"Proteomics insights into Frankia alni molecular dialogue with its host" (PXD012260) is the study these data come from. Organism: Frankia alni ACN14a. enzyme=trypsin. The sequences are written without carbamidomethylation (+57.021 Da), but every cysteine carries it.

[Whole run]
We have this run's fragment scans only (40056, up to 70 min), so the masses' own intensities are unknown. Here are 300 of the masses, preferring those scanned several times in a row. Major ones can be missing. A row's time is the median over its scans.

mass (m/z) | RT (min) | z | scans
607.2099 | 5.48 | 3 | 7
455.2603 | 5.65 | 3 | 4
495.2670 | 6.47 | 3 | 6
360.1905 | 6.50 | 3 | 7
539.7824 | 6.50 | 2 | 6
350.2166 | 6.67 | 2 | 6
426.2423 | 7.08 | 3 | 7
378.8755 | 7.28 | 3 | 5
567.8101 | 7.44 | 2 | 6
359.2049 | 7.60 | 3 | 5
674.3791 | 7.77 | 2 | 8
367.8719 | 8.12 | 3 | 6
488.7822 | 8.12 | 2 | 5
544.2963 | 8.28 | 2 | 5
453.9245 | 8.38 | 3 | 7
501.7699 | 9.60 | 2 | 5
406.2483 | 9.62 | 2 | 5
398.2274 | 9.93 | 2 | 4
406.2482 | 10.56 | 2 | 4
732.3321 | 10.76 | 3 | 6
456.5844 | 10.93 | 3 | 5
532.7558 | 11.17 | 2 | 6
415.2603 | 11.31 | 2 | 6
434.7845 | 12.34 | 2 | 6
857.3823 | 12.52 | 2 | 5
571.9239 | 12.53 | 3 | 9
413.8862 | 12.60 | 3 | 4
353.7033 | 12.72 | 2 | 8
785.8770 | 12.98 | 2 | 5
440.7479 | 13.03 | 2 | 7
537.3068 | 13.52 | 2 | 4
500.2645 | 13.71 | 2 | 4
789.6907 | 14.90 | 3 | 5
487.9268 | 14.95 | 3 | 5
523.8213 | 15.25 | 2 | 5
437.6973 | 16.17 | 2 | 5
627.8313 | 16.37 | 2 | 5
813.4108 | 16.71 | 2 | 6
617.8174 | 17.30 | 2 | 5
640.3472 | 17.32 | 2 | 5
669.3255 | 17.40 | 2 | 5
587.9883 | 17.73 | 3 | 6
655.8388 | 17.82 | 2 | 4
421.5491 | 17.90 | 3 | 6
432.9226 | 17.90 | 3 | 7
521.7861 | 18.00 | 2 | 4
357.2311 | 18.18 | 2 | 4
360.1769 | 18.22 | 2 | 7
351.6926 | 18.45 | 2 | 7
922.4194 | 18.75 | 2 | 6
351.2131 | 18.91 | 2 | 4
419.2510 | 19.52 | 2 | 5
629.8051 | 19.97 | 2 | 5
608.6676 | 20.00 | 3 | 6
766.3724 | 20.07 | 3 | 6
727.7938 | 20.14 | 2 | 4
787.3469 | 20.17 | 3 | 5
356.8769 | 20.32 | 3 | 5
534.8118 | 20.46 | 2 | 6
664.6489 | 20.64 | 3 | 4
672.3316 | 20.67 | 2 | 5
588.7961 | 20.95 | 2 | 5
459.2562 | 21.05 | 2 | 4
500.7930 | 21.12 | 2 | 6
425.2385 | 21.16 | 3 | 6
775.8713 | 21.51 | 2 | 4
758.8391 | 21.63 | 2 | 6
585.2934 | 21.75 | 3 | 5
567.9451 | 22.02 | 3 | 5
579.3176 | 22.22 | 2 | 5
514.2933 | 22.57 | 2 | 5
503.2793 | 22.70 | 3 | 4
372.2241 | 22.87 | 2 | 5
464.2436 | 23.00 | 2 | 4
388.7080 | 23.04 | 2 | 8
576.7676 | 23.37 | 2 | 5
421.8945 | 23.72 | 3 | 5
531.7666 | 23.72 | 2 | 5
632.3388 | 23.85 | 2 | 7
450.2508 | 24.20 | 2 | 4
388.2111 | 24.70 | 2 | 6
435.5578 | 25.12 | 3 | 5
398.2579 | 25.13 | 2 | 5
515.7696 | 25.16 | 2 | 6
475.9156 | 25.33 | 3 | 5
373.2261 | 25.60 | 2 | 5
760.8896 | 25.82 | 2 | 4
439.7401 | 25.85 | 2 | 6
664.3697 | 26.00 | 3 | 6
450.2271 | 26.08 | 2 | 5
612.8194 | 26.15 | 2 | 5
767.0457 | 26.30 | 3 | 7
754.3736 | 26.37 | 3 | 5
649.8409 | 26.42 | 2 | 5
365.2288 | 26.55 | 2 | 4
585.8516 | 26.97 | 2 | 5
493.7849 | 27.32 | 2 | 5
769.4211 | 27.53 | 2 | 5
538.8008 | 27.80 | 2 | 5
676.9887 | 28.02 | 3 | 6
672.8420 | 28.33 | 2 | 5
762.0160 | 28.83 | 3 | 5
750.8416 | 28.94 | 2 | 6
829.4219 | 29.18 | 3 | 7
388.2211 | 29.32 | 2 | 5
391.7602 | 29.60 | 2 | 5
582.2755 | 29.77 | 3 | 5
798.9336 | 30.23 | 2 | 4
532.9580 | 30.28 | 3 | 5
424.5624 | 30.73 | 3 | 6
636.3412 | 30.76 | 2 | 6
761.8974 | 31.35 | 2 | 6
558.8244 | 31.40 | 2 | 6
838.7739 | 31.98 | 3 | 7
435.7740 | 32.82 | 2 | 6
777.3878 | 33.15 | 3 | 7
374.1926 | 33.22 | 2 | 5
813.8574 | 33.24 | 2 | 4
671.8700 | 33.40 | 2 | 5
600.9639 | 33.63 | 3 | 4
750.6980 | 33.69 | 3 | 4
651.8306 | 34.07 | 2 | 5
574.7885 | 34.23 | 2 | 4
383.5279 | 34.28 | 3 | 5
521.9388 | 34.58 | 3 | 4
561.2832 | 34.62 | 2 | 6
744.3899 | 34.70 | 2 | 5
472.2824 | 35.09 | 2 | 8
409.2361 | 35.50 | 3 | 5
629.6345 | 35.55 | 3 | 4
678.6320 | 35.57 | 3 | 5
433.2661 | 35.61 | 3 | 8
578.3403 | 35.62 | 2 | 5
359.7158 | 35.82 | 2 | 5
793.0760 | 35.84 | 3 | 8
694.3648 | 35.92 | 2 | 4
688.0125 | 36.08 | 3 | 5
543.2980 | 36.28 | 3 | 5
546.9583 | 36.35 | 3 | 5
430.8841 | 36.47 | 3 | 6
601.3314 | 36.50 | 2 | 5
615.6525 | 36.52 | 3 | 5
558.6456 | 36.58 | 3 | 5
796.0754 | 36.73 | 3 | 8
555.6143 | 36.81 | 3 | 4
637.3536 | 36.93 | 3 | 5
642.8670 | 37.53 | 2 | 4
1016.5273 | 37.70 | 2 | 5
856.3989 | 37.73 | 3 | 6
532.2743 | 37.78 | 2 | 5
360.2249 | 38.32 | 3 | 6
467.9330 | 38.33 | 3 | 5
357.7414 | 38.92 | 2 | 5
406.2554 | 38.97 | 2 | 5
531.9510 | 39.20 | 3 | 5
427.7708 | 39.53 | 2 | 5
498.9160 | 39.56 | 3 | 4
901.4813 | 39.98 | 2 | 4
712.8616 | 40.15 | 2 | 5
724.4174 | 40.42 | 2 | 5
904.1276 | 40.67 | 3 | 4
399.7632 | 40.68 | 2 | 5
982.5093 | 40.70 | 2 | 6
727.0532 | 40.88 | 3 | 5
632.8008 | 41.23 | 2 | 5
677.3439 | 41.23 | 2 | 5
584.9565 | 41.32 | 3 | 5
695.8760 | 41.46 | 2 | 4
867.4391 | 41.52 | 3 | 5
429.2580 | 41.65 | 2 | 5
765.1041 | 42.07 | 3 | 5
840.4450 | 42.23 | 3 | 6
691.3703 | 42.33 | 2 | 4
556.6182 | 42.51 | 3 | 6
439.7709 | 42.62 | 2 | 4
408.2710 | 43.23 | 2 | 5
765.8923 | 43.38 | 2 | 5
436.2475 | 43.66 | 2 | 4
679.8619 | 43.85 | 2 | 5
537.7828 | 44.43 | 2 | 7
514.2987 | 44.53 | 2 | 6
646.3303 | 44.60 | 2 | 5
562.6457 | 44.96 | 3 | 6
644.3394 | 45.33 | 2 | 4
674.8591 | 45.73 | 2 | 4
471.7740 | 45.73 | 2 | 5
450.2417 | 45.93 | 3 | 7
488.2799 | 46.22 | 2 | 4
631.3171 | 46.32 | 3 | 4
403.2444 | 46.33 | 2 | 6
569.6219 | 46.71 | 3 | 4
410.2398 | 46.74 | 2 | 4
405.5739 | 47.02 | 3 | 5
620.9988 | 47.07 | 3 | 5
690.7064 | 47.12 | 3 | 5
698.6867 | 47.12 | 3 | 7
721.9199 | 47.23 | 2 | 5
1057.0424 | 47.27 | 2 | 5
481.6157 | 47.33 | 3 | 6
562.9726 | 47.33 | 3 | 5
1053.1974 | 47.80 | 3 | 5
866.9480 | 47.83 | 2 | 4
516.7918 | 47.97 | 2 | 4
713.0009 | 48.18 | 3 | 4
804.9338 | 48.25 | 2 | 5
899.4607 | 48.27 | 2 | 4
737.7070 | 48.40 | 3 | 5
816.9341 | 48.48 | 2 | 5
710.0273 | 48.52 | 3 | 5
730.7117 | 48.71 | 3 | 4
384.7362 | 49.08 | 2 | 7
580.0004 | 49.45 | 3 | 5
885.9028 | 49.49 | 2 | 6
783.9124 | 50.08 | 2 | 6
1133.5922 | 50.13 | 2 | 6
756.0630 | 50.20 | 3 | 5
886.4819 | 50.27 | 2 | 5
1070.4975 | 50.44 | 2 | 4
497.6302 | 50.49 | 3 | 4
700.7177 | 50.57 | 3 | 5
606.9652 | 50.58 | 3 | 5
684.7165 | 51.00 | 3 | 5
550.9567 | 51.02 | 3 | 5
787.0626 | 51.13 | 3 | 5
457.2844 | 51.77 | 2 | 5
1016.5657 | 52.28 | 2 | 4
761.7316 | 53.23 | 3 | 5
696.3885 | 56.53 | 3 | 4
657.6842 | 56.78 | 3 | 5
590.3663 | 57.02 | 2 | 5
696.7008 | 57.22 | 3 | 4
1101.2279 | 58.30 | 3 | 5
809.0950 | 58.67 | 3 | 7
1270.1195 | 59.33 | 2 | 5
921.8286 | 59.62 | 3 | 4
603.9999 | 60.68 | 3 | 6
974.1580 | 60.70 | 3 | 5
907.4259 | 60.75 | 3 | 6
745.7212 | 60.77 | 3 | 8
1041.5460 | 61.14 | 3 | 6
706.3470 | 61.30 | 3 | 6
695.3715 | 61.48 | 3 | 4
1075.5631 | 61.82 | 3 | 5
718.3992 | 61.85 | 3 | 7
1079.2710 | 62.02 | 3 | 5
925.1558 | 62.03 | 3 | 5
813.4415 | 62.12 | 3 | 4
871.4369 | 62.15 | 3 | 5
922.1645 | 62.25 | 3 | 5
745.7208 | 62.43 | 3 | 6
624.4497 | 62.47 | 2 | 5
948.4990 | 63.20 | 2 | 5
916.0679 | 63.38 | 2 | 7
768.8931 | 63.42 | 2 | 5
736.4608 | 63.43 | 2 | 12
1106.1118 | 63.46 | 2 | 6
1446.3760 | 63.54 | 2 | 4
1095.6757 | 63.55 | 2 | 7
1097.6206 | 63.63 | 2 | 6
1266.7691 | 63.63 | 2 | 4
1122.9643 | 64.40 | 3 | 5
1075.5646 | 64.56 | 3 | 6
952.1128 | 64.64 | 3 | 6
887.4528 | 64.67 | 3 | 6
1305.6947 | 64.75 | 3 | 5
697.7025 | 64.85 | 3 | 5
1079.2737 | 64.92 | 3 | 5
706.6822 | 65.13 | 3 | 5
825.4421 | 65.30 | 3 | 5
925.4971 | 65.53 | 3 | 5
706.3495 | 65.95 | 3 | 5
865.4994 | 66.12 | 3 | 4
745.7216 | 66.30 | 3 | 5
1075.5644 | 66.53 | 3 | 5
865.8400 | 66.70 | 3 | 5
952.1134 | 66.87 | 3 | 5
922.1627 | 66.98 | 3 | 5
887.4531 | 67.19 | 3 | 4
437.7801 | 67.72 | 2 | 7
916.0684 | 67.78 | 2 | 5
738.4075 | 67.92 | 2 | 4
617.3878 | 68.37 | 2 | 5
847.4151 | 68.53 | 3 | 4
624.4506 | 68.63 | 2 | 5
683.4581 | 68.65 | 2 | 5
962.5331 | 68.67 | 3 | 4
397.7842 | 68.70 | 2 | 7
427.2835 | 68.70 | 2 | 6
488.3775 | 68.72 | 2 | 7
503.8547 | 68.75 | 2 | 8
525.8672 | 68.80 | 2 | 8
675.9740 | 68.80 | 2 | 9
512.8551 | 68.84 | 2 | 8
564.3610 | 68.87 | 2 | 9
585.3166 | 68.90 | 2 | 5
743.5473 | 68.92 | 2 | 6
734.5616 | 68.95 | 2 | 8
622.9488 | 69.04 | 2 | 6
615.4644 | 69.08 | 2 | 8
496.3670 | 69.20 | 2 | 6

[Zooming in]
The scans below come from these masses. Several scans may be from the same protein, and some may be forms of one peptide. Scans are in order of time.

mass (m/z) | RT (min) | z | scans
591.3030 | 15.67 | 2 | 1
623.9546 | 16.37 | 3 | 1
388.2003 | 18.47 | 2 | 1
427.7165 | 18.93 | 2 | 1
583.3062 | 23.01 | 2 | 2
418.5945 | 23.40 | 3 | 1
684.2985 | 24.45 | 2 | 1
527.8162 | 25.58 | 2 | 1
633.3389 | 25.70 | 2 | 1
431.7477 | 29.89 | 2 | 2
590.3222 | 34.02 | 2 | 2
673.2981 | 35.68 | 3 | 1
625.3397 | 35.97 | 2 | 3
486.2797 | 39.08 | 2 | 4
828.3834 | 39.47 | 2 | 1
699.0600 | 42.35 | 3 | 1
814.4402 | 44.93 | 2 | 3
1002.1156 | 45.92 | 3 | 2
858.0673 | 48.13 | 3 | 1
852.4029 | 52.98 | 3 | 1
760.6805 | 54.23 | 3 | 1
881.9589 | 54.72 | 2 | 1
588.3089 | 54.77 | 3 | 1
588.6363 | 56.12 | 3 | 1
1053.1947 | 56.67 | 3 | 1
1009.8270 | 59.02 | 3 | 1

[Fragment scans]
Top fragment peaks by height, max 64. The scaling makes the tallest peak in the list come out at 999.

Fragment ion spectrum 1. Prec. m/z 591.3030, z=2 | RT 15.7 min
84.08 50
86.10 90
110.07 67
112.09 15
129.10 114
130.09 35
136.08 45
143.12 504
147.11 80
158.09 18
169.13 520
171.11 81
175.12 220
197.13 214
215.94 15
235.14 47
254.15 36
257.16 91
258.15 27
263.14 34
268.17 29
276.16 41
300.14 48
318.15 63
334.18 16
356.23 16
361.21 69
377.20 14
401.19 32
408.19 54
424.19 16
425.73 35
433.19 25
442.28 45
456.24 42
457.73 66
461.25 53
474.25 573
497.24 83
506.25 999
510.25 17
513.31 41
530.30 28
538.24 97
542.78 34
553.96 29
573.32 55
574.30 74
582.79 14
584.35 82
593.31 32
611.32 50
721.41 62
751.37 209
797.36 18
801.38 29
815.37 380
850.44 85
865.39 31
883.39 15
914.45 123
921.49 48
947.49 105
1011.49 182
Possible identities:
* GIPVGM[Oxidation]HPTEK	confident
Protein: DNA gyrase subunit B (gyrB, Q0RUP2)
Fragment assignments: 84.08 (Imm-K-17), 86.10 (Imm-L/I), 110.07 (Imm-H), 129.10 (y1-18), 130.09 (y1-17), 143.12 (a2), 147.11 (y1), 169.13 (int PV-28), 171.11 (b2), 197.13 (int PV), 254.15 (int PVG), 258.15 (y2-18), 268.17 (b3), 276.16 (y2), 377.20 (y3), 401.19 (int PVGM[Oxidation]), 408.19 (y7^2), 425.73 (y8-64^2), 456.24 (y4-18), 457.73 (y8^2), 474.25 (y4), 497.24 (y9-18^2), 506.25 (y9^2), 538.24 (int PVGM[Oxidation]H), 582.79 (p-17^2), 593.31 (y5-18), 611.32 (y5), 751.37 (y7-64), 797.36 (y7-18), 815.37 (y7), 850.44 (y8-64), 914.45 (y8), 947.49 (y9-64), 1011.49 (y9)

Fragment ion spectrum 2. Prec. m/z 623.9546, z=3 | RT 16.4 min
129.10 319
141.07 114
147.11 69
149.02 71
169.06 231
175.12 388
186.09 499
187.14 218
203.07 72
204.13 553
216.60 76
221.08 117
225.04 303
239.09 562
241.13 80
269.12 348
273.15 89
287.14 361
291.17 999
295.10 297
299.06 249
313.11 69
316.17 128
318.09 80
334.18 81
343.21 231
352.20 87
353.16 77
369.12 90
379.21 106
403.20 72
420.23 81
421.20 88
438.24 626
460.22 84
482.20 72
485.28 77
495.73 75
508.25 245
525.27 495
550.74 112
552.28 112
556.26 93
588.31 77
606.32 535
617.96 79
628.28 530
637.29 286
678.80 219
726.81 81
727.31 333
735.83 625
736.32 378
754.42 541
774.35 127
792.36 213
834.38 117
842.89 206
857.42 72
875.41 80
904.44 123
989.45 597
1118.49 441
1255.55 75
Possible identities:
* ANTINTHEGGTHEEGFR	confident
Protein: DNA gyrase subunit B (gyrB, Q0RUP2)
Fragment assignments: 169.06 (b2-17), 175.12 (y1), 186.09 (b2), 269.12 (b3-18), 287.14 (b3), 353.16 (int NTH), 379.21 (y3), 482.20 (int NTHE), 508.25 (y4), 550.74 (y10-18^2), 617.96 (p-18^3), 628.28 (y11^2), 637.29 (y5), 678.80 (y12^2), 726.81 (y13-18^2), 727.31 (y13-17^2), 735.83 (y13^2), 774.35 (y6), 792.36 (y14^2), 834.38 (y15-17^2), 842.89 (y15^2), 875.41 (y7), 989.45 (y9), 1118.49 (y10), 1255.55 (y11)

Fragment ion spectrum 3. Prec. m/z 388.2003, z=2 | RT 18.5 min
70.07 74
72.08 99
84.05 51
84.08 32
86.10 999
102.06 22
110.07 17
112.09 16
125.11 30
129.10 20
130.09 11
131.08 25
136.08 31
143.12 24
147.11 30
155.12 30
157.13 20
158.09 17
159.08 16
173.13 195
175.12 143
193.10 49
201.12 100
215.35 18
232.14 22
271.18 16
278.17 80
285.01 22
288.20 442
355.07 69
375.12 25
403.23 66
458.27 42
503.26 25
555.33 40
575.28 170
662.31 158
Possible identities:
* LSGDDIR	confident
Protein: DNA gyrase subunit B (gyrB, Q0RUP2)
Fragment assignments: 86.10 (Imm-L/I), 112.09 (Imm-R-17), 158.09 (y1-17), 173.13 (a2), 175.12 (y1), 201.12 (b2), 271.18 (y2-17), 288.20 (y2), 375.12 (int SGDD), 403.23 (y3), 575.28 (y5), 662.31 (y6)

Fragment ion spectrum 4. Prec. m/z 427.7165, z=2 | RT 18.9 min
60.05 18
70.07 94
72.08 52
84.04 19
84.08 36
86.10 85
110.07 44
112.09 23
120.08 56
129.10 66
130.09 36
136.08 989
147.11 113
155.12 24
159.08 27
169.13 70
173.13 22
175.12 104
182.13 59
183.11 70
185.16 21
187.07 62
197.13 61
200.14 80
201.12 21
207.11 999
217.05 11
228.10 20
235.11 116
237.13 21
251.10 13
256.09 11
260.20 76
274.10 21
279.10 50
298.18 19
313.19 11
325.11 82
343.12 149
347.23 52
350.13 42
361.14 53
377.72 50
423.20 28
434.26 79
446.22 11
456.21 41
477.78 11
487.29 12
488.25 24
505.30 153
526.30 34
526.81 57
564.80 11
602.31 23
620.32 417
Possible identities:
* AYDASSIK	confident
Protein: DNA gyrase subunit B (gyrB, Q0RUP2)
Fragment assignments: 60.05 (Imm-S), 84.08 (Imm-K-17), 86.10 (Imm-L/I), 129.10 (y1-18), 130.09 (y1-17), 136.08 (Imm-Y), 147.11 (y1), 159.08 (int AS), 173.13 (int SI-28), 183.11 (int SI-18), 187.07 (int DA), 201.12 (int SI), 207.11 (a2), 235.11 (b2), 251.10 (int YD-28), 256.09 (int DAS-18), 260.20 (y2), 274.10 (int DAS), 279.10 (int YD), 347.23 (y3), 350.13 (b3), 361.14 (int DASS), 434.26 (y4), 487.29 (y5-18), 505.30 (y5), 602.31 (y6-18), 620.32 (y6)

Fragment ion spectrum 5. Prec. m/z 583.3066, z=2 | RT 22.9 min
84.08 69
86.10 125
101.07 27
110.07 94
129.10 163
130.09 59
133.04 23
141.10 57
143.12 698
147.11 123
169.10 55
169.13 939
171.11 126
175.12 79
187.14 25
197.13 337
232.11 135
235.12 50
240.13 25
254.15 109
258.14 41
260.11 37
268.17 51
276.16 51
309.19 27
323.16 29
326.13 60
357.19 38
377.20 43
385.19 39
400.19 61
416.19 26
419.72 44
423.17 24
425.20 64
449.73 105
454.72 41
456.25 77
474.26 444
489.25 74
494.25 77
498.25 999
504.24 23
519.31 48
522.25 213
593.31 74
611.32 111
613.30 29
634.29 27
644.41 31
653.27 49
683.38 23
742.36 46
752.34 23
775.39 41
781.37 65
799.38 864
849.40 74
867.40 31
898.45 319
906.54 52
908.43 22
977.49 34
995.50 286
Against scan 1, this peptide measures about 15.99 Da lighter. Recurring here: scan 1's b2, b3, y1, y2, y3, y4 and y5. Shifted by that mass, divided by the ion's charge: scan 1's y7 to 799.38, y7^2 to 400.19, y8 to 898.45, y8^2 to 449.73, y9 to 995.50.
Possible identities:
* GIPVGMHPTEK	confident
Protein: DNA gyrase subunit B (gyrB, Q0RUP2)
Fragment assignments: 84.08 (Imm-K-17), 86.10 (Imm-L/I), 110.07 (Imm-H), 129.10 (y1-18), 130.09 (y1-17), 143.12 (a2), 147.11 (y1), 169.13 (int PV-28), 171.11 (b2), 197.13 (int PV), 235.12 (int HP), 254.15 (int PVG), 258.14 (y2-18), 268.17 (b3), 276.16 (y2), 326.13 (int GMH), 377.20 (y3), 385.19 (int PVGM), 400.19 (y7^2), 425.20 (int VGMH), 449.73 (y8^2), 456.25 (y4-18), 474.26 (y4), 489.25 (y9-18^2), 498.25 (y9^2), 522.25 (int PVGMH), 593.31 (y5-18), 611.32 (y5), 742.36 (y6), 781.37 (y7-18), 799.38 (y7), 898.45 (y8), 977.49 (y9-18), 995.50 (y9)

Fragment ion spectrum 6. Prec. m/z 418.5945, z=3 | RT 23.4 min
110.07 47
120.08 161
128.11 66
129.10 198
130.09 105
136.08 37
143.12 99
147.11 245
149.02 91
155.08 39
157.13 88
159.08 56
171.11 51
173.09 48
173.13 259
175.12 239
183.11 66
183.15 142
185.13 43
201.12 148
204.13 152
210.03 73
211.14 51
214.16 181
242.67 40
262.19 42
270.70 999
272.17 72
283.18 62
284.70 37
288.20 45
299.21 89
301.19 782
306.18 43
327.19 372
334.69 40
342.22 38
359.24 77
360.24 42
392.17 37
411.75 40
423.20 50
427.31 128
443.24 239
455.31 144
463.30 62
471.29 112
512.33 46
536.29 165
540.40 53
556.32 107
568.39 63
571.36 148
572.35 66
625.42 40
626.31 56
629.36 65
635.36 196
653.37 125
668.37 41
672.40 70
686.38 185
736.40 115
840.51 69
Possible identities:
* RKGLLGGTGLPGK	confident
Protein: DNA gyrase subunit B (gyrB, Q0RUP2)
Fragment assignments: 129.10 (y1-18), 130.09 (y1-17), 147.11 (y1), 204.13 (y2), 283.18 (y3-18), 284.70 (b5^2), 301.19 (y3), 306.18 (y7-18^2), 334.69 (y8-18^2), 342.22 (b3), 411.75 (b9-18^2), 427.31 (a4), 455.31 (b4), 471.29 (y5), 540.40 (a5), 568.39 (b5), 625.42 (b6), 629.36 (y7), 668.37 (y8-18), 686.38 (y8), 840.51 (b9)

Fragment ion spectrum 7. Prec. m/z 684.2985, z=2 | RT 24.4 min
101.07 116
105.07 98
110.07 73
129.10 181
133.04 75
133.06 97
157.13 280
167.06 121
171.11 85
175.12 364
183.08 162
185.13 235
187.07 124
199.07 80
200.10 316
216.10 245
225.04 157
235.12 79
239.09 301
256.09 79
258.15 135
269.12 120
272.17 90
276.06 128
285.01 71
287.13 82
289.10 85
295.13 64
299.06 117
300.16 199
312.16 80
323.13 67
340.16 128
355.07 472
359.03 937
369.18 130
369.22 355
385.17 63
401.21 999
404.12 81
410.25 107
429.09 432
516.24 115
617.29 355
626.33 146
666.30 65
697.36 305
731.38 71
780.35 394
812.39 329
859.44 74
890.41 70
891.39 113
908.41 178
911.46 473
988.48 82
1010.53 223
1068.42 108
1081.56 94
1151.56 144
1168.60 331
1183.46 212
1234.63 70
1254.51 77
Possible identities:
* LADCQYTDPER	confident
Protein: DNA gyrase subunit B (gyrB, Q0RUP2)
Fragment assignments: 101.07 (Imm-Q), 133.04 (Imm-C(cam)), 157.13 (a2), 175.12 (y1), 185.13 (b2), 287.13 (y2-17), 300.16 (b3), 401.21 (y3), 404.12 (int DCQ), 516.24 (y4), 617.29 (y5), 780.35 (y6), 891.39 (y7-17), 908.41 (y7), 1183.46 (y9), 1254.51 (y10)

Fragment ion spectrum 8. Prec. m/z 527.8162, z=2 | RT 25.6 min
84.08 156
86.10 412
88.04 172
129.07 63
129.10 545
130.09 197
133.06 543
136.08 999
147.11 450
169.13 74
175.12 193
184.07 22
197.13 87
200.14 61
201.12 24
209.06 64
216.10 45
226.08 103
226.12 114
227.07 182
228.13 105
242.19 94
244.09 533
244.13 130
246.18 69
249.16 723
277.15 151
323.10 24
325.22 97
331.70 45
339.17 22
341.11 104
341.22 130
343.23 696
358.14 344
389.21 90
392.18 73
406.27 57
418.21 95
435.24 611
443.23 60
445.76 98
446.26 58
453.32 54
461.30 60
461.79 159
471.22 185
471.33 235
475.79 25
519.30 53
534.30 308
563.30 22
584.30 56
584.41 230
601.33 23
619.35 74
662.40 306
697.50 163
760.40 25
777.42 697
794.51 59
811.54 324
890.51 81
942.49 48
Possible identities:
* DQNLLKPVK	confident
Protein: DNA gyrase subunit B (gyrB, Q0RUP2)
Fragment assignments: 84.08 (Imm-K-17), 86.10 (Imm-L/I), 88.04 (a1), 129.10 (y1-18), 130.09 (y1-17), 147.11 (y1), 169.13 (int PV-28), 197.13 (int PV), 200.14 (int NL-28), 216.10 (a2), 226.08 (b2-18), 227.07 (b2-17), 228.13 (int NL), 242.19 (int LK), 244.09 (b2), 246.18 (y2), 325.22 (y3-18), 341.11 (b3-17), 341.22 (int NLL), 343.23 (y3), 358.14 (b3), 406.27 (y7^2), 443.23 (a4), 445.76 (b8-18^2), 453.32 (y4-18), 461.79 (y8-17^2), 471.22 (b4), 471.33 (y4), 519.30 (p-17^2), 584.30 (b5), 584.41 (y5), 697.50 (y6), 794.51 (y7-17), 811.54 (y7), 890.51 (b8-18)

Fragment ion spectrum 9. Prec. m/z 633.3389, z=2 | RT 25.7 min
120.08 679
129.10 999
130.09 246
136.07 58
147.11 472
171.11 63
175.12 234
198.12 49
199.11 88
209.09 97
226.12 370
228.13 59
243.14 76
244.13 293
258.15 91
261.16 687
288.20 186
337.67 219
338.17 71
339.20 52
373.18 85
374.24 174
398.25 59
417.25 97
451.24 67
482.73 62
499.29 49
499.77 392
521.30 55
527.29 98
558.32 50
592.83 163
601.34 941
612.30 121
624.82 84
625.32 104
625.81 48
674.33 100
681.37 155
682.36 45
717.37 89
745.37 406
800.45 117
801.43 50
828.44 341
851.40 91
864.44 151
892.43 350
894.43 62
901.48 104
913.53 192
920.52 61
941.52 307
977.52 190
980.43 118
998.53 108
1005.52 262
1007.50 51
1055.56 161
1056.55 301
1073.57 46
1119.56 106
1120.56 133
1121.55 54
Possible identities:
* RLQEM[Oxidation]AFLNK	confident
Protein: DNA gyrase subunit B (gyrB, Q0RUP2)
Fragment assignments: 120.08 (Imm-F), 129.10 (y1-18), 130.09 (y1-17), 147.11 (y1), 243.14 (y2-18), 244.13 (y2-17), 261.16 (y2), 337.67 (b5^2), 373.18 (b6^2), 374.24 (y3), 398.25 (b3), 521.30 (y4), 527.29 (b4), 601.34 (p-64^2), 624.82 (p-17^2), 625.32 (p-17^2 iso1), 674.33 (b5), 681.37 (b6-64), 717.37 (a6), 745.37 (b6), 828.44 (b7-64), 851.40 (y7-17), 864.44 (a7), 892.43 (b7), 941.52 (b8-64), 977.52 (a8), 1005.52 (b8), 1055.56 (b9-64), 1119.56 (b9), 1120.56 (b9 iso1)

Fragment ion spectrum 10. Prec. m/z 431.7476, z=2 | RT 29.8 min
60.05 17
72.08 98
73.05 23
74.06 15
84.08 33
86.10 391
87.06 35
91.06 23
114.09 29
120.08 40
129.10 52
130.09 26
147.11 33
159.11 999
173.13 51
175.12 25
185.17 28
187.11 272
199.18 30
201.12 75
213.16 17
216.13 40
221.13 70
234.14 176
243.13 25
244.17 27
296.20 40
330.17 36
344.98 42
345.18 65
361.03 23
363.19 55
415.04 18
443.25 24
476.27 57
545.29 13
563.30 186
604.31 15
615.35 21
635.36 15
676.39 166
Possible identities:
* SVISLESK	confident
Protein: DNA gyrase subunit B (gyrB, Q0RUP2)
Fragment assignments: 60.05 (a1), 72.08 (Imm-V), 84.08 (Imm-K-17), 86.10 (Imm-L/I), 129.10 (y1-18), 130.09 (y1-17), 147.11 (y1), 159.11 (a2), 173.13 (int IS-28), 185.17 (int VI-28), 187.11 (b2), 201.12 (int IS), 213.16 (int VI), 216.13 (y2-18), 234.14 (y2), 243.13 (int LE), 330.17 (int SLE), 345.18 (y3-18), 363.19 (y3), 443.25 (int ISLE), 476.27 (y4), 563.30 (y5), 676.39 (y6)

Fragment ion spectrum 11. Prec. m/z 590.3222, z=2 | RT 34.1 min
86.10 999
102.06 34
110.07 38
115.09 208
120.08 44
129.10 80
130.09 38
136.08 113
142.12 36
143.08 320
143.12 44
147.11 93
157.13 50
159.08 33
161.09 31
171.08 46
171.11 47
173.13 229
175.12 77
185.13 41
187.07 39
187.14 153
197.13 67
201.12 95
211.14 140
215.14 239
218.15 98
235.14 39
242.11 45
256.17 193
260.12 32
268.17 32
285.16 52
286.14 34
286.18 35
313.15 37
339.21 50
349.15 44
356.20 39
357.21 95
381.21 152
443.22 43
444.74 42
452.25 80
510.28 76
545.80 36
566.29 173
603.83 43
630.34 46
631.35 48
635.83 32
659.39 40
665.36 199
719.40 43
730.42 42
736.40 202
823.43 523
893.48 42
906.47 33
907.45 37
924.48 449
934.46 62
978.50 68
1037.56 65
Possible identities:
* AALTSAVNAYAK	confident
Protein: DNA gyrase subunit B (gyrB, Q0RUP2)
Fragment assignments: 86.10 (Imm-L/I), 115.09 (a2), 129.10 (y1-18), 130.09 (y1-17), 136.08 (Imm-Y), 143.08 (b2), 143.12 (int AV-28), 147.11 (y1), 157.13 (int AL-28), 159.08 (int SA), 171.11 (int AV), 185.13 (int AL), 187.14 (int LT-28), 197.13 (int LT-18), 201.12 (y2-17), 215.14 (int LT), 218.15 (y2), 242.11 (int TSA-18), 256.17 (b3), 260.12 (int TSA), 268.17 (int ALT-18), 285.16 (int AVN), 286.18 (int ALT), 339.21 (b4-18), 349.15 (int NAY), 356.20 (int AVNA), 357.21 (b4), 381.21 (y3), 452.25 (y4), 510.28 (y10-18^2), 545.80 (y11-18^2), 566.29 (y5), 665.36 (y6), 736.40 (y7), 823.43 (y8), 906.47 (y9-18), 907.45 (y9-17), 924.48 (y9), 1037.56 (y10)

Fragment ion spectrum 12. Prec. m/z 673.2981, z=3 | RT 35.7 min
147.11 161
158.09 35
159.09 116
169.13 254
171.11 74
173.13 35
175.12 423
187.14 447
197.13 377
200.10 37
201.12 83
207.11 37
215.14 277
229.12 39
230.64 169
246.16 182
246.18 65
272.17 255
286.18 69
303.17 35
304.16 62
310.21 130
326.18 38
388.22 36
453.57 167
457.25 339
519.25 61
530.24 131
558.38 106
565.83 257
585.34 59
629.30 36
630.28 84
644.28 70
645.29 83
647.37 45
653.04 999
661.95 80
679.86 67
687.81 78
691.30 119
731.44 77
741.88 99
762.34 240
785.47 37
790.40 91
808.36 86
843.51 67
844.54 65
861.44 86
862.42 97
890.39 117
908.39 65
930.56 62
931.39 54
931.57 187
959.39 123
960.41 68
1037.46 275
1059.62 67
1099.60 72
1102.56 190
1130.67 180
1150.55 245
Possible identities:
* WGREDWEYAYSDRER	probable
Protein: DNA gyrase subunit B (gyrB, Q0RUP2)
Fragment assignments: 158.09 (y1-17), 159.09 (Imm-W), 175.12 (y1), 230.64 (y3^2), 304.16 (y2), 530.24 (y8^2), 644.28 (b5), 645.29 (y5-17), 687.81 (y10^2), 808.36 (y6-17), 959.39 (b7)

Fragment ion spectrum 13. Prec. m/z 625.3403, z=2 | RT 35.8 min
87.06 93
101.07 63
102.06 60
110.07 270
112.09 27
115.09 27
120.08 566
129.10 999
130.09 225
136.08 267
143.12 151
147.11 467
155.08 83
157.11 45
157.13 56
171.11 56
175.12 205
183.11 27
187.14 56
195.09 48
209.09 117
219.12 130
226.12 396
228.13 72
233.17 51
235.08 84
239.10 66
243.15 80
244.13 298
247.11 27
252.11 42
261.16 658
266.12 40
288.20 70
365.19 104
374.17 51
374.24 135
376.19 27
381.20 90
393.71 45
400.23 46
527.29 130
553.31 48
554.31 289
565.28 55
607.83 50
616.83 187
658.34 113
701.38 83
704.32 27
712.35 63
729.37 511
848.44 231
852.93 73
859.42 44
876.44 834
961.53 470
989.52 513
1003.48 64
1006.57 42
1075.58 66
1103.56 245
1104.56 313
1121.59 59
Relative to scan 9, this peptide measures about 16.00 Da lighter. Recurring here: scan 9's b4, y1, y2 and y3. Moved by the same mass, divided by the ion's charge: that scan's b5 to 658.34, b6 to 729.37, b6^2 to 365.19, b7 to 876.44, b8 to 989.52.
Possible identities:
* RLQEMAFLNK	confident
Protein: DNA gyrase subunit B (gyrB, Q0RUP2)
Fragment assignments: 87.06 (Imm-N), 101.07 (Imm-Q), 102.06 (Imm-E), 112.09 (Imm-R-17), 120.08 (Imm-F), 129.10 (y1-18), 130.09 (y1-17), 147.11 (y1), 228.13 (int LN), 243.15 (y2-18), 244.13 (y2-17), 261.16 (y2), 365.19 (b6^2), 374.24 (y3), 527.29 (b4), 616.83 (p-17^2), 658.34 (b5), 701.38 (a6), 712.35 (b6-17), 729.37 (b6), 848.44 (a7), 859.42 (b7-17), 876.44 (b7), 961.53 (a8), 989.52 (b8), 1103.56 (b9)

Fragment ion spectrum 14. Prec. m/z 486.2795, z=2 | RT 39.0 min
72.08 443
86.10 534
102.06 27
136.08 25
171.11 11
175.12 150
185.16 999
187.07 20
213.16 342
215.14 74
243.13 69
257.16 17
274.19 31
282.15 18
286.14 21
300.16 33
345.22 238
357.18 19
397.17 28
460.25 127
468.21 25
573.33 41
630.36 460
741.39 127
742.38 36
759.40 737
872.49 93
Possible identities:
* VLEGLDAVR	confident
Protein: DNA gyrase subunit B (gyrB, Q0RUP2)
Fragment assignments: 72.08 (Imm-V), 86.10 (Imm-L/I), 102.06 (Imm-E), 171.11 (int GL), 175.12 (y1), 185.16 (a2), 187.07 (int EG), 213.16 (b2), 215.14 (int LE-28), 243.13 (int LE), 257.16 (y2-17), 274.19 (y2), 282.15 (int LEG-18), 286.14 (int GLD), 300.16 (int LEG), 345.22 (y3), 357.18 (int GLDA), 460.25 (y4), 573.33 (y5), 630.36 (y6), 741.39 (y7-18), 742.38 (y7-17), 759.40 (y7), 872.49 (y8)

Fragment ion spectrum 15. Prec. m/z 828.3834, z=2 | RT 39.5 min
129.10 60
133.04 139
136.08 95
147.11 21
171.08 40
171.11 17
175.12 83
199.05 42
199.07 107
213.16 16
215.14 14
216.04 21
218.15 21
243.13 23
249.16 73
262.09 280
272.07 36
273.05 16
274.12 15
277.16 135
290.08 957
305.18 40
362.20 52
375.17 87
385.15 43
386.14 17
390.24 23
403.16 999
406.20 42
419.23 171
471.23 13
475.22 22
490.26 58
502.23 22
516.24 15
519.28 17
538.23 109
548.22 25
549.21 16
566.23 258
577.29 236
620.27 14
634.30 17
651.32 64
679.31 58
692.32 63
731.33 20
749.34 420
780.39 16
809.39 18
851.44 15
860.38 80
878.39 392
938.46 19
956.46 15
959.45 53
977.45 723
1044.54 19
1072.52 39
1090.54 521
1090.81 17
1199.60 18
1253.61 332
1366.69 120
Possible identities:
* CELYIVEGDSAGGSAK	confident
Protein: DNA gyrase subunit B (gyrB, Q0RUP2)
Fragment assignments: 129.10 (y1-18), 133.04 (a1), 136.08 (Imm-Y), 147.11 (y1), 213.16 (int IV), 215.14 (int EL-28), 218.15 (y2), 243.13 (int EL), 249.16 (int LY-28), 262.09 (a2), 272.07 (b2-18), 277.16 (int LY), 290.08 (b2), 305.18 (y3), 362.20 (y4), 385.15 (b3-18), 390.24 (int LYI), 403.16 (b3), 406.20 (int ELY), 419.23 (y5), 490.26 (y6), 519.28 (int ELYI), 538.23 (a4), 548.22 (b4-18), 566.23 (b4), 577.29 (y7), 651.32 (a5), 679.31 (b5), 692.32 (y8), 731.33 (y9-18), 749.34 (y9), 860.38 (y10-18), 878.39 (y10), 959.45 (y11-18), 977.45 (y11), 1072.52 (y12-18), 1090.54 (y12), 1253.61 (y13), 1366.69 (y14)

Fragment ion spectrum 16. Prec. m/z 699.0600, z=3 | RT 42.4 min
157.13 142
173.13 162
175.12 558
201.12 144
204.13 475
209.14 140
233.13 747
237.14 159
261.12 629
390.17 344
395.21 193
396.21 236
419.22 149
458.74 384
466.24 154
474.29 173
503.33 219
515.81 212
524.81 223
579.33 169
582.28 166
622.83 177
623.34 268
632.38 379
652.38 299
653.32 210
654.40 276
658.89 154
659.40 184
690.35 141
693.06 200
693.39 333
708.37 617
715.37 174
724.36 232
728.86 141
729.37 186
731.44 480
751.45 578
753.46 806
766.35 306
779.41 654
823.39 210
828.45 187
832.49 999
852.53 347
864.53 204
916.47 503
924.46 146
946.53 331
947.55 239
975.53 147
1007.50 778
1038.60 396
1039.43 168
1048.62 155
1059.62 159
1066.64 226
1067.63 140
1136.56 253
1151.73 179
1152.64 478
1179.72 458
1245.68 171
Possible identities:
* RPAVEVVLTTLHAGGKFDGK	probable
Protein: DNA gyrase subunit B (gyrB, Q0RUP2)
Fragment assignments: 204.13 (y2), 237.14 (b2-17), 458.74 (y9^2), 466.24 (y4), 474.29 (b9-18^2), 524.81 (b10-18^2), 652.38 (b6), 658.89 (b12^2), 659.40 (b12^2 iso1), 690.35 (y7-18), 693.06 (p-18^3), 693.39 (p-17^3), 708.37 (y7), 751.45 (b7), 779.41 (y8), 864.53 (b8), 916.47 (y9), 946.53 (b18^2), 1048.62 (b10-18), 1066.64 (b10), 1179.72 (b11)
Probable co-eluting peptide: LIRDGVVVADNLTVESLKR [z=3] - 175.12 (y1), 503.33 (y4), 632.38 (y5), 731.44 (y6), 753.46 (b7), 832.49 (y7), 852.53 (b8), 1038.60 (b10), 1059.62 (y9), 1152.64 (b11), 1245.68 (y11)

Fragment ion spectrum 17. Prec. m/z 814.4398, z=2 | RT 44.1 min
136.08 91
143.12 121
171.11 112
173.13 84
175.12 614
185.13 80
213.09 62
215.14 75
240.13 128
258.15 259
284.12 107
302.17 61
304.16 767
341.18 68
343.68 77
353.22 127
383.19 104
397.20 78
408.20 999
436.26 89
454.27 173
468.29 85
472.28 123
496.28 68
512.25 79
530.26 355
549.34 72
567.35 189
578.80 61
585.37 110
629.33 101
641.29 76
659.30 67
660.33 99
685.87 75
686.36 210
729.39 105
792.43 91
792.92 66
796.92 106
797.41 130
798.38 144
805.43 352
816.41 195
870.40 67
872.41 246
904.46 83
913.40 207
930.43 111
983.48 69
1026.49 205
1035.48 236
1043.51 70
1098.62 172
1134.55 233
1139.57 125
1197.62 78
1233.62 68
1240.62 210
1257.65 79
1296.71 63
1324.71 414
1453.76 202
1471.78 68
Possible identities:
* GLSITLIDERPEER	confident
Protein: DNA gyrase subunit B (gyrB, Q0RUP2)
Fragment assignments: 143.12 (a2), 171.11 (b2), 175.12 (y1), 215.14 (int IT), 240.13 (b3-18), 258.15 (b3), 302.17 (int SIT), 304.16 (y2), 353.22 (b4-18), 454.27 (b5-18), 472.28 (b5), 512.25 (y4-18), 530.26 (y4), 567.35 (b6-18), 578.80 (y9^2), 585.37 (b6), 629.33 (y10^2), 685.87 (y11^2), 686.36 (y5), 729.39 (y12^2), 798.38 (y6-17), 805.43 (p-18^2), 913.40 (y7-17), 930.43 (y7), 1026.49 (y8-17), 1043.51 (y8), 1098.62 (b10), 1139.57 (y9-17), 1240.62 (y10-17), 1257.65 (y10), 1296.71 (a12), 1324.71 (b12), 1453.76 (b13)
Probable co-eluting peptide: LPDAVVYPDGEEAVR [z=2] - 496.28 (b5), 872.41 (y8), 1035.48 (y9), 1134.55 (y10), 1233.62 (y11)

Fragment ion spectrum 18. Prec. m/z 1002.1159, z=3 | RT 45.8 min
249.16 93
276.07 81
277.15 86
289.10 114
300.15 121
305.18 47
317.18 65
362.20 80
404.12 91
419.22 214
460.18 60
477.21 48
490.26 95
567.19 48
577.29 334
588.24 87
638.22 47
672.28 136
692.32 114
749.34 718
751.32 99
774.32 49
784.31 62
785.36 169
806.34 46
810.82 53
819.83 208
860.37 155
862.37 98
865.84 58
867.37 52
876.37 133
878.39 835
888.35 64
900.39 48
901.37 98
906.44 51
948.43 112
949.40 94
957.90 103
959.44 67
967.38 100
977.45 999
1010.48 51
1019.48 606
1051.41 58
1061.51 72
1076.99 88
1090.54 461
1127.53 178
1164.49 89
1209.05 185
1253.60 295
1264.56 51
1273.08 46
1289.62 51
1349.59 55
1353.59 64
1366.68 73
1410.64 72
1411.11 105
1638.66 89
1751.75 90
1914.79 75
Compared with scan 15, this peptide measures about 1348.57 Da heavier. Shared peaks include scan 15's y7, y8, y9, y10, y11, y12, y13 and y14. Moved by the same mass: scan 15's b2 to 1638.66 (b13 here), b3 to 1751.75 (b14 here), b4 to 1914.79 (b15 here).
Possible identities:
* LADCQYTDPERCELYIVEGDSAGGSAK	confident
Protein: DNA gyrase subunit B (gyrB, Q0RUP2)
Fragment assignments: 249.16 (int LY-28), 276.07 (int DC), 277.15 (int LY), 289.10 (int CQ), 300.15 (b3), 305.18 (y3), 362.20 (y4), 404.12 (int DCQ), 419.22 (y5), 460.18 (b4), 490.26 (y6), 567.19 (int DCQY), 577.29 (y7), 588.24 (b5), 672.28 (int PERCE), 692.32 (y8), 749.34 (y9), 785.36 (int PERCEL), 810.82 (b13-18^2), 819.83 (b13^2), 860.37 (y10-18), 867.37 (b14-18^2), 876.37 (b14^2), 878.39 (y10), 906.44 (y17^2), 949.40 (b15-17^2), 957.90 (b15^2), 959.44 (y11-18), 967.38 (b8), 977.45 (y11), 1010.48 (y19-18^2), 1019.48 (y19^2), 1076.99 (y20^2), 1090.54 (y12), 1127.53 (y21^2), 1209.05 (y22^2), 1253.60 (y13), 1264.56 (y23-17^2), 1273.08 (y23^2), 1349.59 (b11), 1366.68 (y14), 1638.66 (b13), 1751.75 (b14), 1914.79 (b15)

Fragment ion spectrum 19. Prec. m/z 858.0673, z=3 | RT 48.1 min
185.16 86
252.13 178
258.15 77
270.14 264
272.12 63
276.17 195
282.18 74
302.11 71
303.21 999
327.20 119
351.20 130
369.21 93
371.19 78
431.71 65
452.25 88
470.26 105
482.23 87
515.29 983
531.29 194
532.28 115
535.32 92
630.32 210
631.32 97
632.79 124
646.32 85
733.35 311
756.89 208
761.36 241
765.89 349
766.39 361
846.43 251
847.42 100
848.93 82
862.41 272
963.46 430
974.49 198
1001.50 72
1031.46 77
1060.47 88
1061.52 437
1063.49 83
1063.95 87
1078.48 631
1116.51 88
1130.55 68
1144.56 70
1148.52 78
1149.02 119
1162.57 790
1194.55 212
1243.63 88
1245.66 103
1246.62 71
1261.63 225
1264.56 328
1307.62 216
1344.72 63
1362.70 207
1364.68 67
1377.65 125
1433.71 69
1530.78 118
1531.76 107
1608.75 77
Possible identities:
* FKGLGEM[Oxidation]NATELWDTTMDPDKR via the M+1 peak	probable
Protein: DNA gyrase subunit B (gyrB, Q0RUP2)
Fragment assignments: 258.15 (y4^2), 276.17 (b2), 302.11 (int WD), 303.21 (y2), 431.71 (y7^2), 482.23 (y8^2), 515.29 (y4), 630.32 (y5), 632.79 (y10^2), 761.36 (y6), 862.41 (y7), 963.46 (y8), 1001.50 (b10-64), 1060.47 (y9-18), 1078.48 (y9), 1116.51 (y20-64^2), 1130.55 (b11-64), 1148.52 (y20^2), 1149.02 (y20^2 iso1), 1194.55 (b11), 1243.63 (b12-64), 1264.56 (y10), 1307.62 (b12), 1377.65 (y11), 1608.75 (b14)

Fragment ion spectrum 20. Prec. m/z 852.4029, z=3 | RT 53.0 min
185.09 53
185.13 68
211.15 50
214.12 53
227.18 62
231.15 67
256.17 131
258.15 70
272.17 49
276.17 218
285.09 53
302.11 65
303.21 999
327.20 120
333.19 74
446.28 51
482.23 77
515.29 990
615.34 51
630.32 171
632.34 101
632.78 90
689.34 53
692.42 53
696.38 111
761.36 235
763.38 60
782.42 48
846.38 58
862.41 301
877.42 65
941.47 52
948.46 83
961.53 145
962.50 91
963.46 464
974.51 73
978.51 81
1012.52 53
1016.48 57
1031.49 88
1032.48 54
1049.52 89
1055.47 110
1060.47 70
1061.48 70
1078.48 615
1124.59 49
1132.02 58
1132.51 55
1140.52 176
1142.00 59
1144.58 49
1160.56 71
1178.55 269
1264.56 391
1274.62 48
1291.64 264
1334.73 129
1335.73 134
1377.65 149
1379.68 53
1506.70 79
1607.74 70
Possible identities:
* FKGLGEMNATELWDTTMDPDKR	confident
Protein: DNA gyrase subunit B (gyrB, Q0RUP2)
Fragment assignments: 258.15 (y4^2), 276.17 (b2), 302.11 (int WD), 303.21 (y2), 333.19 (b3), 446.28 (b4), 482.23 (y8^2), 515.29 (y4), 630.32 (y5), 632.34 (b6), 632.78 (y10^2), 761.36 (y6), 763.38 (b7), 862.41 (y7), 877.42 (b8), 948.46 (b9), 963.46 (y8), 1031.49 (b10-18), 1032.48 (b10-17), 1049.52 (b10), 1055.47 (y18^2), 1060.47 (y9-18), 1061.48 (y9-18 iso1), 1078.48 (y9), 1140.52 (y20^2), 1178.55 (b11), 1264.56 (y10), 1291.64 (b12), 1377.65 (y11), 1506.70 (y12), 1607.74 (y13)

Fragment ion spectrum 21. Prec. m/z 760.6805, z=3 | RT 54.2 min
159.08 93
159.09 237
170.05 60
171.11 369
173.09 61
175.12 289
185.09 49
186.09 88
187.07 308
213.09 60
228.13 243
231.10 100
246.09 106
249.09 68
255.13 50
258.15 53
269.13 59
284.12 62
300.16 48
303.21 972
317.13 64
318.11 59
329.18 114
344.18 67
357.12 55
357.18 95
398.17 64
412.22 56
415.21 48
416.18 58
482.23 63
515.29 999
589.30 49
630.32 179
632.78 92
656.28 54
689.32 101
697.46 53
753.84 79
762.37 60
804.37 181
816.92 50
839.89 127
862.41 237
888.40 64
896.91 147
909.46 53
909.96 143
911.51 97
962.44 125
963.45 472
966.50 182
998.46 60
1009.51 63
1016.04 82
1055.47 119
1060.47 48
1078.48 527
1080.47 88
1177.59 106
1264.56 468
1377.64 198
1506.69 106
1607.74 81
Against scan 20, the neutral mass is about 275.17 Da lighter. Recurring here: scan 20's y8^2, y9, y10, y10^2, y11, y12, y13 and y18^2. Moved by the same mass: that scan's b4 to 171.11 (b2 here), b6 to 357.18 (b4 here).
Possible identities:
* GLGEMNATELWDTTMDPDKR	confident
Protein: DNA gyrase subunit B (gyrB, Q0RUP2)
Fragment assignments: 159.08 (int GE-28), 159.09 (Imm-W), 171.11 (b2), 173.09 (int AT), 175.12 (y1), 185.09 (int DP-28), 186.09 (int NA), 187.07 (int GE), 213.09 (int DP), 228.13 (b3), 231.10 (int TE), 246.09 (int MN), 258.15 (y4^2), 303.21 (y2), 317.13 (int MNA), 318.11 (int GEM), 329.18 (a4), 344.18 (int TEL), 357.18 (b4), 416.18 (int NATE), 482.23 (y8^2), 515.29 (y4), 630.32 (y5), 632.78 (y10^2), 656.28 (b7-17), 689.32 (y11^2), 753.84 (y12^2), 804.37 (y13^2), 839.89 (y14^2), 862.41 (y7), 888.40 (y15-17^2), 896.91 (y15^2), 962.44 (y16^2), 963.45 (y8), 998.46 (b10-18), 1055.47 (y18^2), 1060.47 (y9-18), 1078.48 (y9), 1264.56 (y10), 1377.64 (y11), 1506.69 (y12), 1607.74 (y13)

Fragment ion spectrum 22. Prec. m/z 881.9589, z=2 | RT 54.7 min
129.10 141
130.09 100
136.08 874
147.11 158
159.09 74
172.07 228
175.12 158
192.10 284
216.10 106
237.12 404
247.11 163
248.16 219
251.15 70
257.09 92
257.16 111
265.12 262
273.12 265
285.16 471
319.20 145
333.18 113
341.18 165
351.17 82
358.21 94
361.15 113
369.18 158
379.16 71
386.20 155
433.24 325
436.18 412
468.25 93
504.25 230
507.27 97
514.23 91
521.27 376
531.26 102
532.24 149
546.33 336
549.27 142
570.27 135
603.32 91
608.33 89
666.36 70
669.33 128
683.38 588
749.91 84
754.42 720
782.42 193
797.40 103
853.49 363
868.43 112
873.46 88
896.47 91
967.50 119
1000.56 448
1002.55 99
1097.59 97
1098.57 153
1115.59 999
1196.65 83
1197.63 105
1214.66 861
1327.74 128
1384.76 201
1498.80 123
Possible identities:
* YTNGLVDFVAHLNATK	confident
Protein: DNA gyrase subunit B (gyrB, Q0RUP2)
Fragment assignments: 129.10 (y1-18), 130.09 (y1-17), 136.08 (Imm-Y), 147.11 (y1), 172.07 (int NG), 216.10 (int TN), 237.12 (a2), 247.11 (b2-18), 248.16 (y2), 251.15 (int HL), 265.12 (b2), 273.12 (int TNG), 285.16 (int NGL), 319.20 (y3), 351.17 (a3), 379.16 (b3), 386.20 (int TNGL), 433.24 (y4), 436.18 (b4), 521.27 (a5), 531.26 (b5-18), 532.24 (b5-17), 546.33 (y5), 549.27 (b5), 666.36 (y6-17), 683.38 (y6), 749.91 (y14^2), 754.42 (y7), 853.49 (y8), 1000.56 (y9), 1098.57 (y10-17), 1115.59 (y10), 1196.65 (y11-18), 1197.63 (y11-17), 1214.66 (y11), 1327.74 (y12), 1384.76 (y13), 1498.80 (y14)

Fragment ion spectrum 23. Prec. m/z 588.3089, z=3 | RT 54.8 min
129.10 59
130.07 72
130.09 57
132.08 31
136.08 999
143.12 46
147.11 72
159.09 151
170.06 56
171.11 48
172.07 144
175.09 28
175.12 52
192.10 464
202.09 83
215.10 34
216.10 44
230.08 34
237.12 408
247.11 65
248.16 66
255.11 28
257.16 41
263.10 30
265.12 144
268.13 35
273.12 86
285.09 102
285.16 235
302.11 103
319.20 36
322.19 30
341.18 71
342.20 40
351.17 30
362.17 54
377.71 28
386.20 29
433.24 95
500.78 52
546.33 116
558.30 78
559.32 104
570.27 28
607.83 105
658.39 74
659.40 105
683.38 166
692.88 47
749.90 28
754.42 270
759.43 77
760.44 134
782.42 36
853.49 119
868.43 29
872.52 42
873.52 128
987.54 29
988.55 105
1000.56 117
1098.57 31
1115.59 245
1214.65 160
Same neutral mass as scan 22, at another charge and at about the same time. The peaks in common include that scan's y5, y6, y7, y8, y9, y10, y11 and y14^2.
Possible identities:
* YTNGLVDFVAHLNATK	confident
Protein: DNA gyrase subunit B (gyrB, Q0RUP2)
Fragment assignments: 129.10 (y1-18), 130.09 (y1-17), 136.08 (Imm-Y), 143.12 (int GL-28), 147.11 (y1), 171.11 (int GL), 172.07 (int NG), 215.10 (int VD), 216.10 (int TN), 237.12 (a2), 247.11 (b2-18), 248.16 (y2), 255.11 (int TNG-18), 263.10 (int DF), 265.12 (b2), 273.12 (int TNG), 285.16 (int NGL), 319.20 (y3), 322.19 (int AHL), 342.20 (y6^2), 351.17 (a3), 362.17 (int VDF), 377.71 (y7^2), 386.20 (int TNGL), 433.24 (y4), 500.78 (y9^2), 546.33 (y5), 558.30 (y10^2), 607.83 (y11^2), 683.38 (y6), 692.88 (y13^2), 749.90 (y14^2), 754.42 (y7), 853.49 (y8), 1000.56 (y9), 1098.57 (y10-17), 1115.59 (y10), 1214.65 (y11)
Probable co-eluting peptide: WDLTVAELAR [z=2] - 175.12 (y1), 302.11 (b2), 559.32 (y5), 658.39 (y6), 759.43 (y7), 872.52 (y8)

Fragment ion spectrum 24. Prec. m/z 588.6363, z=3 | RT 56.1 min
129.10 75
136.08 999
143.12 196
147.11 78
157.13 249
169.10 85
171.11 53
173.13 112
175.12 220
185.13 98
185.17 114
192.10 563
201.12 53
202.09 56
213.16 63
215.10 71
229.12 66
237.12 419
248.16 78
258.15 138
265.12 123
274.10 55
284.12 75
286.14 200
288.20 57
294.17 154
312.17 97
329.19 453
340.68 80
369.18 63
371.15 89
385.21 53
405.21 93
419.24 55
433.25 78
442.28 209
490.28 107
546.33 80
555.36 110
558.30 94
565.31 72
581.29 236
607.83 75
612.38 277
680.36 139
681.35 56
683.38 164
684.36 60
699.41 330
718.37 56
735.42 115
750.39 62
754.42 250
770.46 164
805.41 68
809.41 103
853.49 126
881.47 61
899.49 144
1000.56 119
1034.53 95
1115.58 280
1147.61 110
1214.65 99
Against scan 23, the neutral mass is about 0.98 Da heavier. The peaks in common include that scan's y6, y7, y8, y9, y10, y10^2, y11 and y11^2. Moved by the same mass, divided by the ion's charge: that scan's y14^2 to 750.39.
Possible identities:
* YTN[Deamidated]GLVDFVAHLNATK	probable
Protein: DNA gyrase subunit B (gyrB, Q0RUP2)
Fragment assignments: 129.10 (y1-18), 136.08 (Imm-Y), 147.11 (y1), 237.12 (a2), 248.16 (y2), 265.12 (b2), 274.10 (int TN[Deamidated]G), 286.14 (int N[Deamidated]GL), 385.21 (int N[Deamidated]GLV), 433.25 (y4), 546.33 (y5), 558.30 (y10^2), 607.83 (y11^2), 683.38 (y6), 684.36 (y13-17^2), 750.39 (y14^2), 754.42 (y7), 809.41 (b15^2), 853.49 (y8), 1000.56 (y9), 1115.58 (y10), 1214.65 (y11)

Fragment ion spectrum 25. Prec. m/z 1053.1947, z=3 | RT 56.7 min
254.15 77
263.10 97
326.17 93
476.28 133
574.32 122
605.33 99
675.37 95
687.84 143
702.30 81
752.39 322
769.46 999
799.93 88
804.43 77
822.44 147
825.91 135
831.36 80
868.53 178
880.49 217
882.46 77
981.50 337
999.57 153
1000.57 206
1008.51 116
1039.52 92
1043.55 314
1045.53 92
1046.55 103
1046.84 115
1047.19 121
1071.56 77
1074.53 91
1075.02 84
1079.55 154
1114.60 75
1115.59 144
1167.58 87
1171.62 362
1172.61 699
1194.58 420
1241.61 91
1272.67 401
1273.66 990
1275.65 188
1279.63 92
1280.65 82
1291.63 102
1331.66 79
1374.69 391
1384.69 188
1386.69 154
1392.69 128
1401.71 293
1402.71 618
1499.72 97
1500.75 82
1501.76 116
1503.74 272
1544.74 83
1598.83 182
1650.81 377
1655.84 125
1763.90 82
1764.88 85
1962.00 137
Possible identities:
* KTGTSVTFWADPTIFETTEYKFETLSR via the M+2 peak	confident
Protein: DNA gyrase subunit B (gyrB, Q0RUP2)
Fragment assignments: 476.28 (y4), 574.32 (b6), 605.33 (y5), 675.37 (b7), 687.84 (y11^2), 752.39 (y6), 804.43 (b8-18), 822.44 (b8), 825.91 (y13^2), 880.49 (y7), 981.50 (y16^2), 1008.51 (b9), 1043.55 (y8), 1046.84 (p-17^3), 1074.53 (y18^2), 1079.55 (b10), 1167.58 (y19^2), 1172.61 (y9), 1194.58 (b11), 1273.66 (y10), 1291.63 (b12), 1331.66 (b23-18^2), 1374.69 (y11), 1384.69 (y23^2), 1392.69 (b13), 1503.74 (y12), 1650.81 (y13), 1763.90 (y14), 1764.88 (b16-17), 1962.00 (y16)

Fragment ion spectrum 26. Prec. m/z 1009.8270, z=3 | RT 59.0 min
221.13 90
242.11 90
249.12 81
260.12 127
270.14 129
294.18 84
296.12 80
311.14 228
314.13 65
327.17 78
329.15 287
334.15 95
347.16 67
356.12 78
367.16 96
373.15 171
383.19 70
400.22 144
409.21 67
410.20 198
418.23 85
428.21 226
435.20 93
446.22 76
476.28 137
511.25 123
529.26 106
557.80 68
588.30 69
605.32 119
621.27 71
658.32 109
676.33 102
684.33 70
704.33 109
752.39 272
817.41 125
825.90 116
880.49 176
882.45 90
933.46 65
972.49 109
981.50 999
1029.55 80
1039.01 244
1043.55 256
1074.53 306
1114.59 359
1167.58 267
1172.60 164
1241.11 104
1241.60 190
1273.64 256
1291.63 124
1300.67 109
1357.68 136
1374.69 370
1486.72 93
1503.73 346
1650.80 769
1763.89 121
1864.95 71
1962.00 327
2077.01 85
Possible identities:
* TGTSVTFWADPTIFETTEYKFETLSR	confident
Protein: DNA gyrase subunit B (gyrB, Q0RUP2)
Fragment assignments: 221.13 (int TF-28), 242.11 (b3-18), 249.12 (int TF), 260.12 (b3), 296.12 (int DPT-18), 314.13 (int DPT), 329.15 (b4-18), 334.15 (int FW), 347.16 (b4), 373.15 (int WAD), 418.23 (a5), 428.21 (b5-18), 435.20 (int TFW), 446.22 (b5), 476.28 (y4), 529.26 (b6-18), 588.30 (y5-17), 605.32 (y5), 676.33 (b7-18), 752.39 (y6), 825.90 (y13^2), 880.49 (y7), 882.45 (y14^2), 972.49 (y16-18^2), 981.50 (y16^2), 1039.01 (y17^2), 1043.55 (y8), 1074.53 (y18^2), 1167.58 (y19^2), 1172.60 (y9), 1241.11 (y20^2), 1241.60 (y20^2 iso1), 1273.64 (y10), 1291.63 (y21^2), 1357.68 (y11-17), 1374.69 (y11), 1486.72 (y12-17), 1503.73 (y12), 1650.80 (y13), 1763.89 (y14), 1864.95 (y15), 1962.00 (y16), 2077.01 (y17)

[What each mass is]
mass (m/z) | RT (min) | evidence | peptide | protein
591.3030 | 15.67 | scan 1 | GIPVGM[Oxidation]HPTEK | gyrB
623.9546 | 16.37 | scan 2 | ANTINTHEGGTHEEGFR | gyrB
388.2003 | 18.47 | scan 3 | LSGDDIR | gyrB
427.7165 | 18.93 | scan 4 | AYDASSIK | gyrB
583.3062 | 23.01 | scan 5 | GIPVGMHPTEK | gyrB
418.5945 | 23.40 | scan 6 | RKGLLGGTGLPGK | gyrB
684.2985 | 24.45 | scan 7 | LADCQYTDPER | gyrB
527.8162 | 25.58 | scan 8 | DQNLLKPVK | gyrB
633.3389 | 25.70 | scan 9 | RLQEM[Oxidation]AFLNK | gyrB
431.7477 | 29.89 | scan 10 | SVISLESK | gyrB
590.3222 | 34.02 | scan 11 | AALTSAVNAYAK | gyrB
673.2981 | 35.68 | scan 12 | WGREDWEYAYSDRER | gyrB
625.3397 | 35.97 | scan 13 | RLQEMAFLNK | gyrB
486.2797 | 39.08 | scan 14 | VLEGLDAVR | gyrB
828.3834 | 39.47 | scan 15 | CELYIVEGDSAGGSAK | gyrB
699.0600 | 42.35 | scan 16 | RPAVEVVLTTLHAGGKFDGK | gyrB
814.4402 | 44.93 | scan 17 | GLSITLIDERPEER | gyrB
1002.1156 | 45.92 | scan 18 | LADCQYTDPERCELYIVEGDSAGGSAK | gyrB
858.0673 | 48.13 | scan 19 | FKGLGEM[Oxidation]NATELWDTTMDPDKR via the M+1 peak | gyrB
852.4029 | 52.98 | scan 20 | FKGLGEMNATELWDTTMDPDKR | gyrB
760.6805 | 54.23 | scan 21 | GLGEMNATELWDTTMDPDKR | gyrB
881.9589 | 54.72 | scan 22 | YTNGLVDFVAHLNATK | gyrB
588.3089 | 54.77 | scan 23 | YTNGLVDFVAHLNATK | gyrB
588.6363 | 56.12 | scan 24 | YTN[Deamidated]GLVDFVAHLNATK | gyrB
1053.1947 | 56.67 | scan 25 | KTGTSVTFWADPTIFETTEYKFETLSR via the M+2 peak | gyrB
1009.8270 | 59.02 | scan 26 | TGTSVTFWADPTIFETTEYKFETLSR | gyrB

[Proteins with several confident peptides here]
- Scans 1, 2, 3, 4, 5, 6, 7, 8, 9, 10, 11, 12, 13, 14, 15, 16, 17, 18, 19, 20, 21, 22, 23, 24, 25 and 26: 21 peptides of DNA gyrase subunit B (gyrB, Q0RUP2). These scans cover residues 14-30, 86-116, 171-221, 228-243, 249-256, 280-317, 327-333, 411-450, 555-569 and 591-612 of its 656 residues.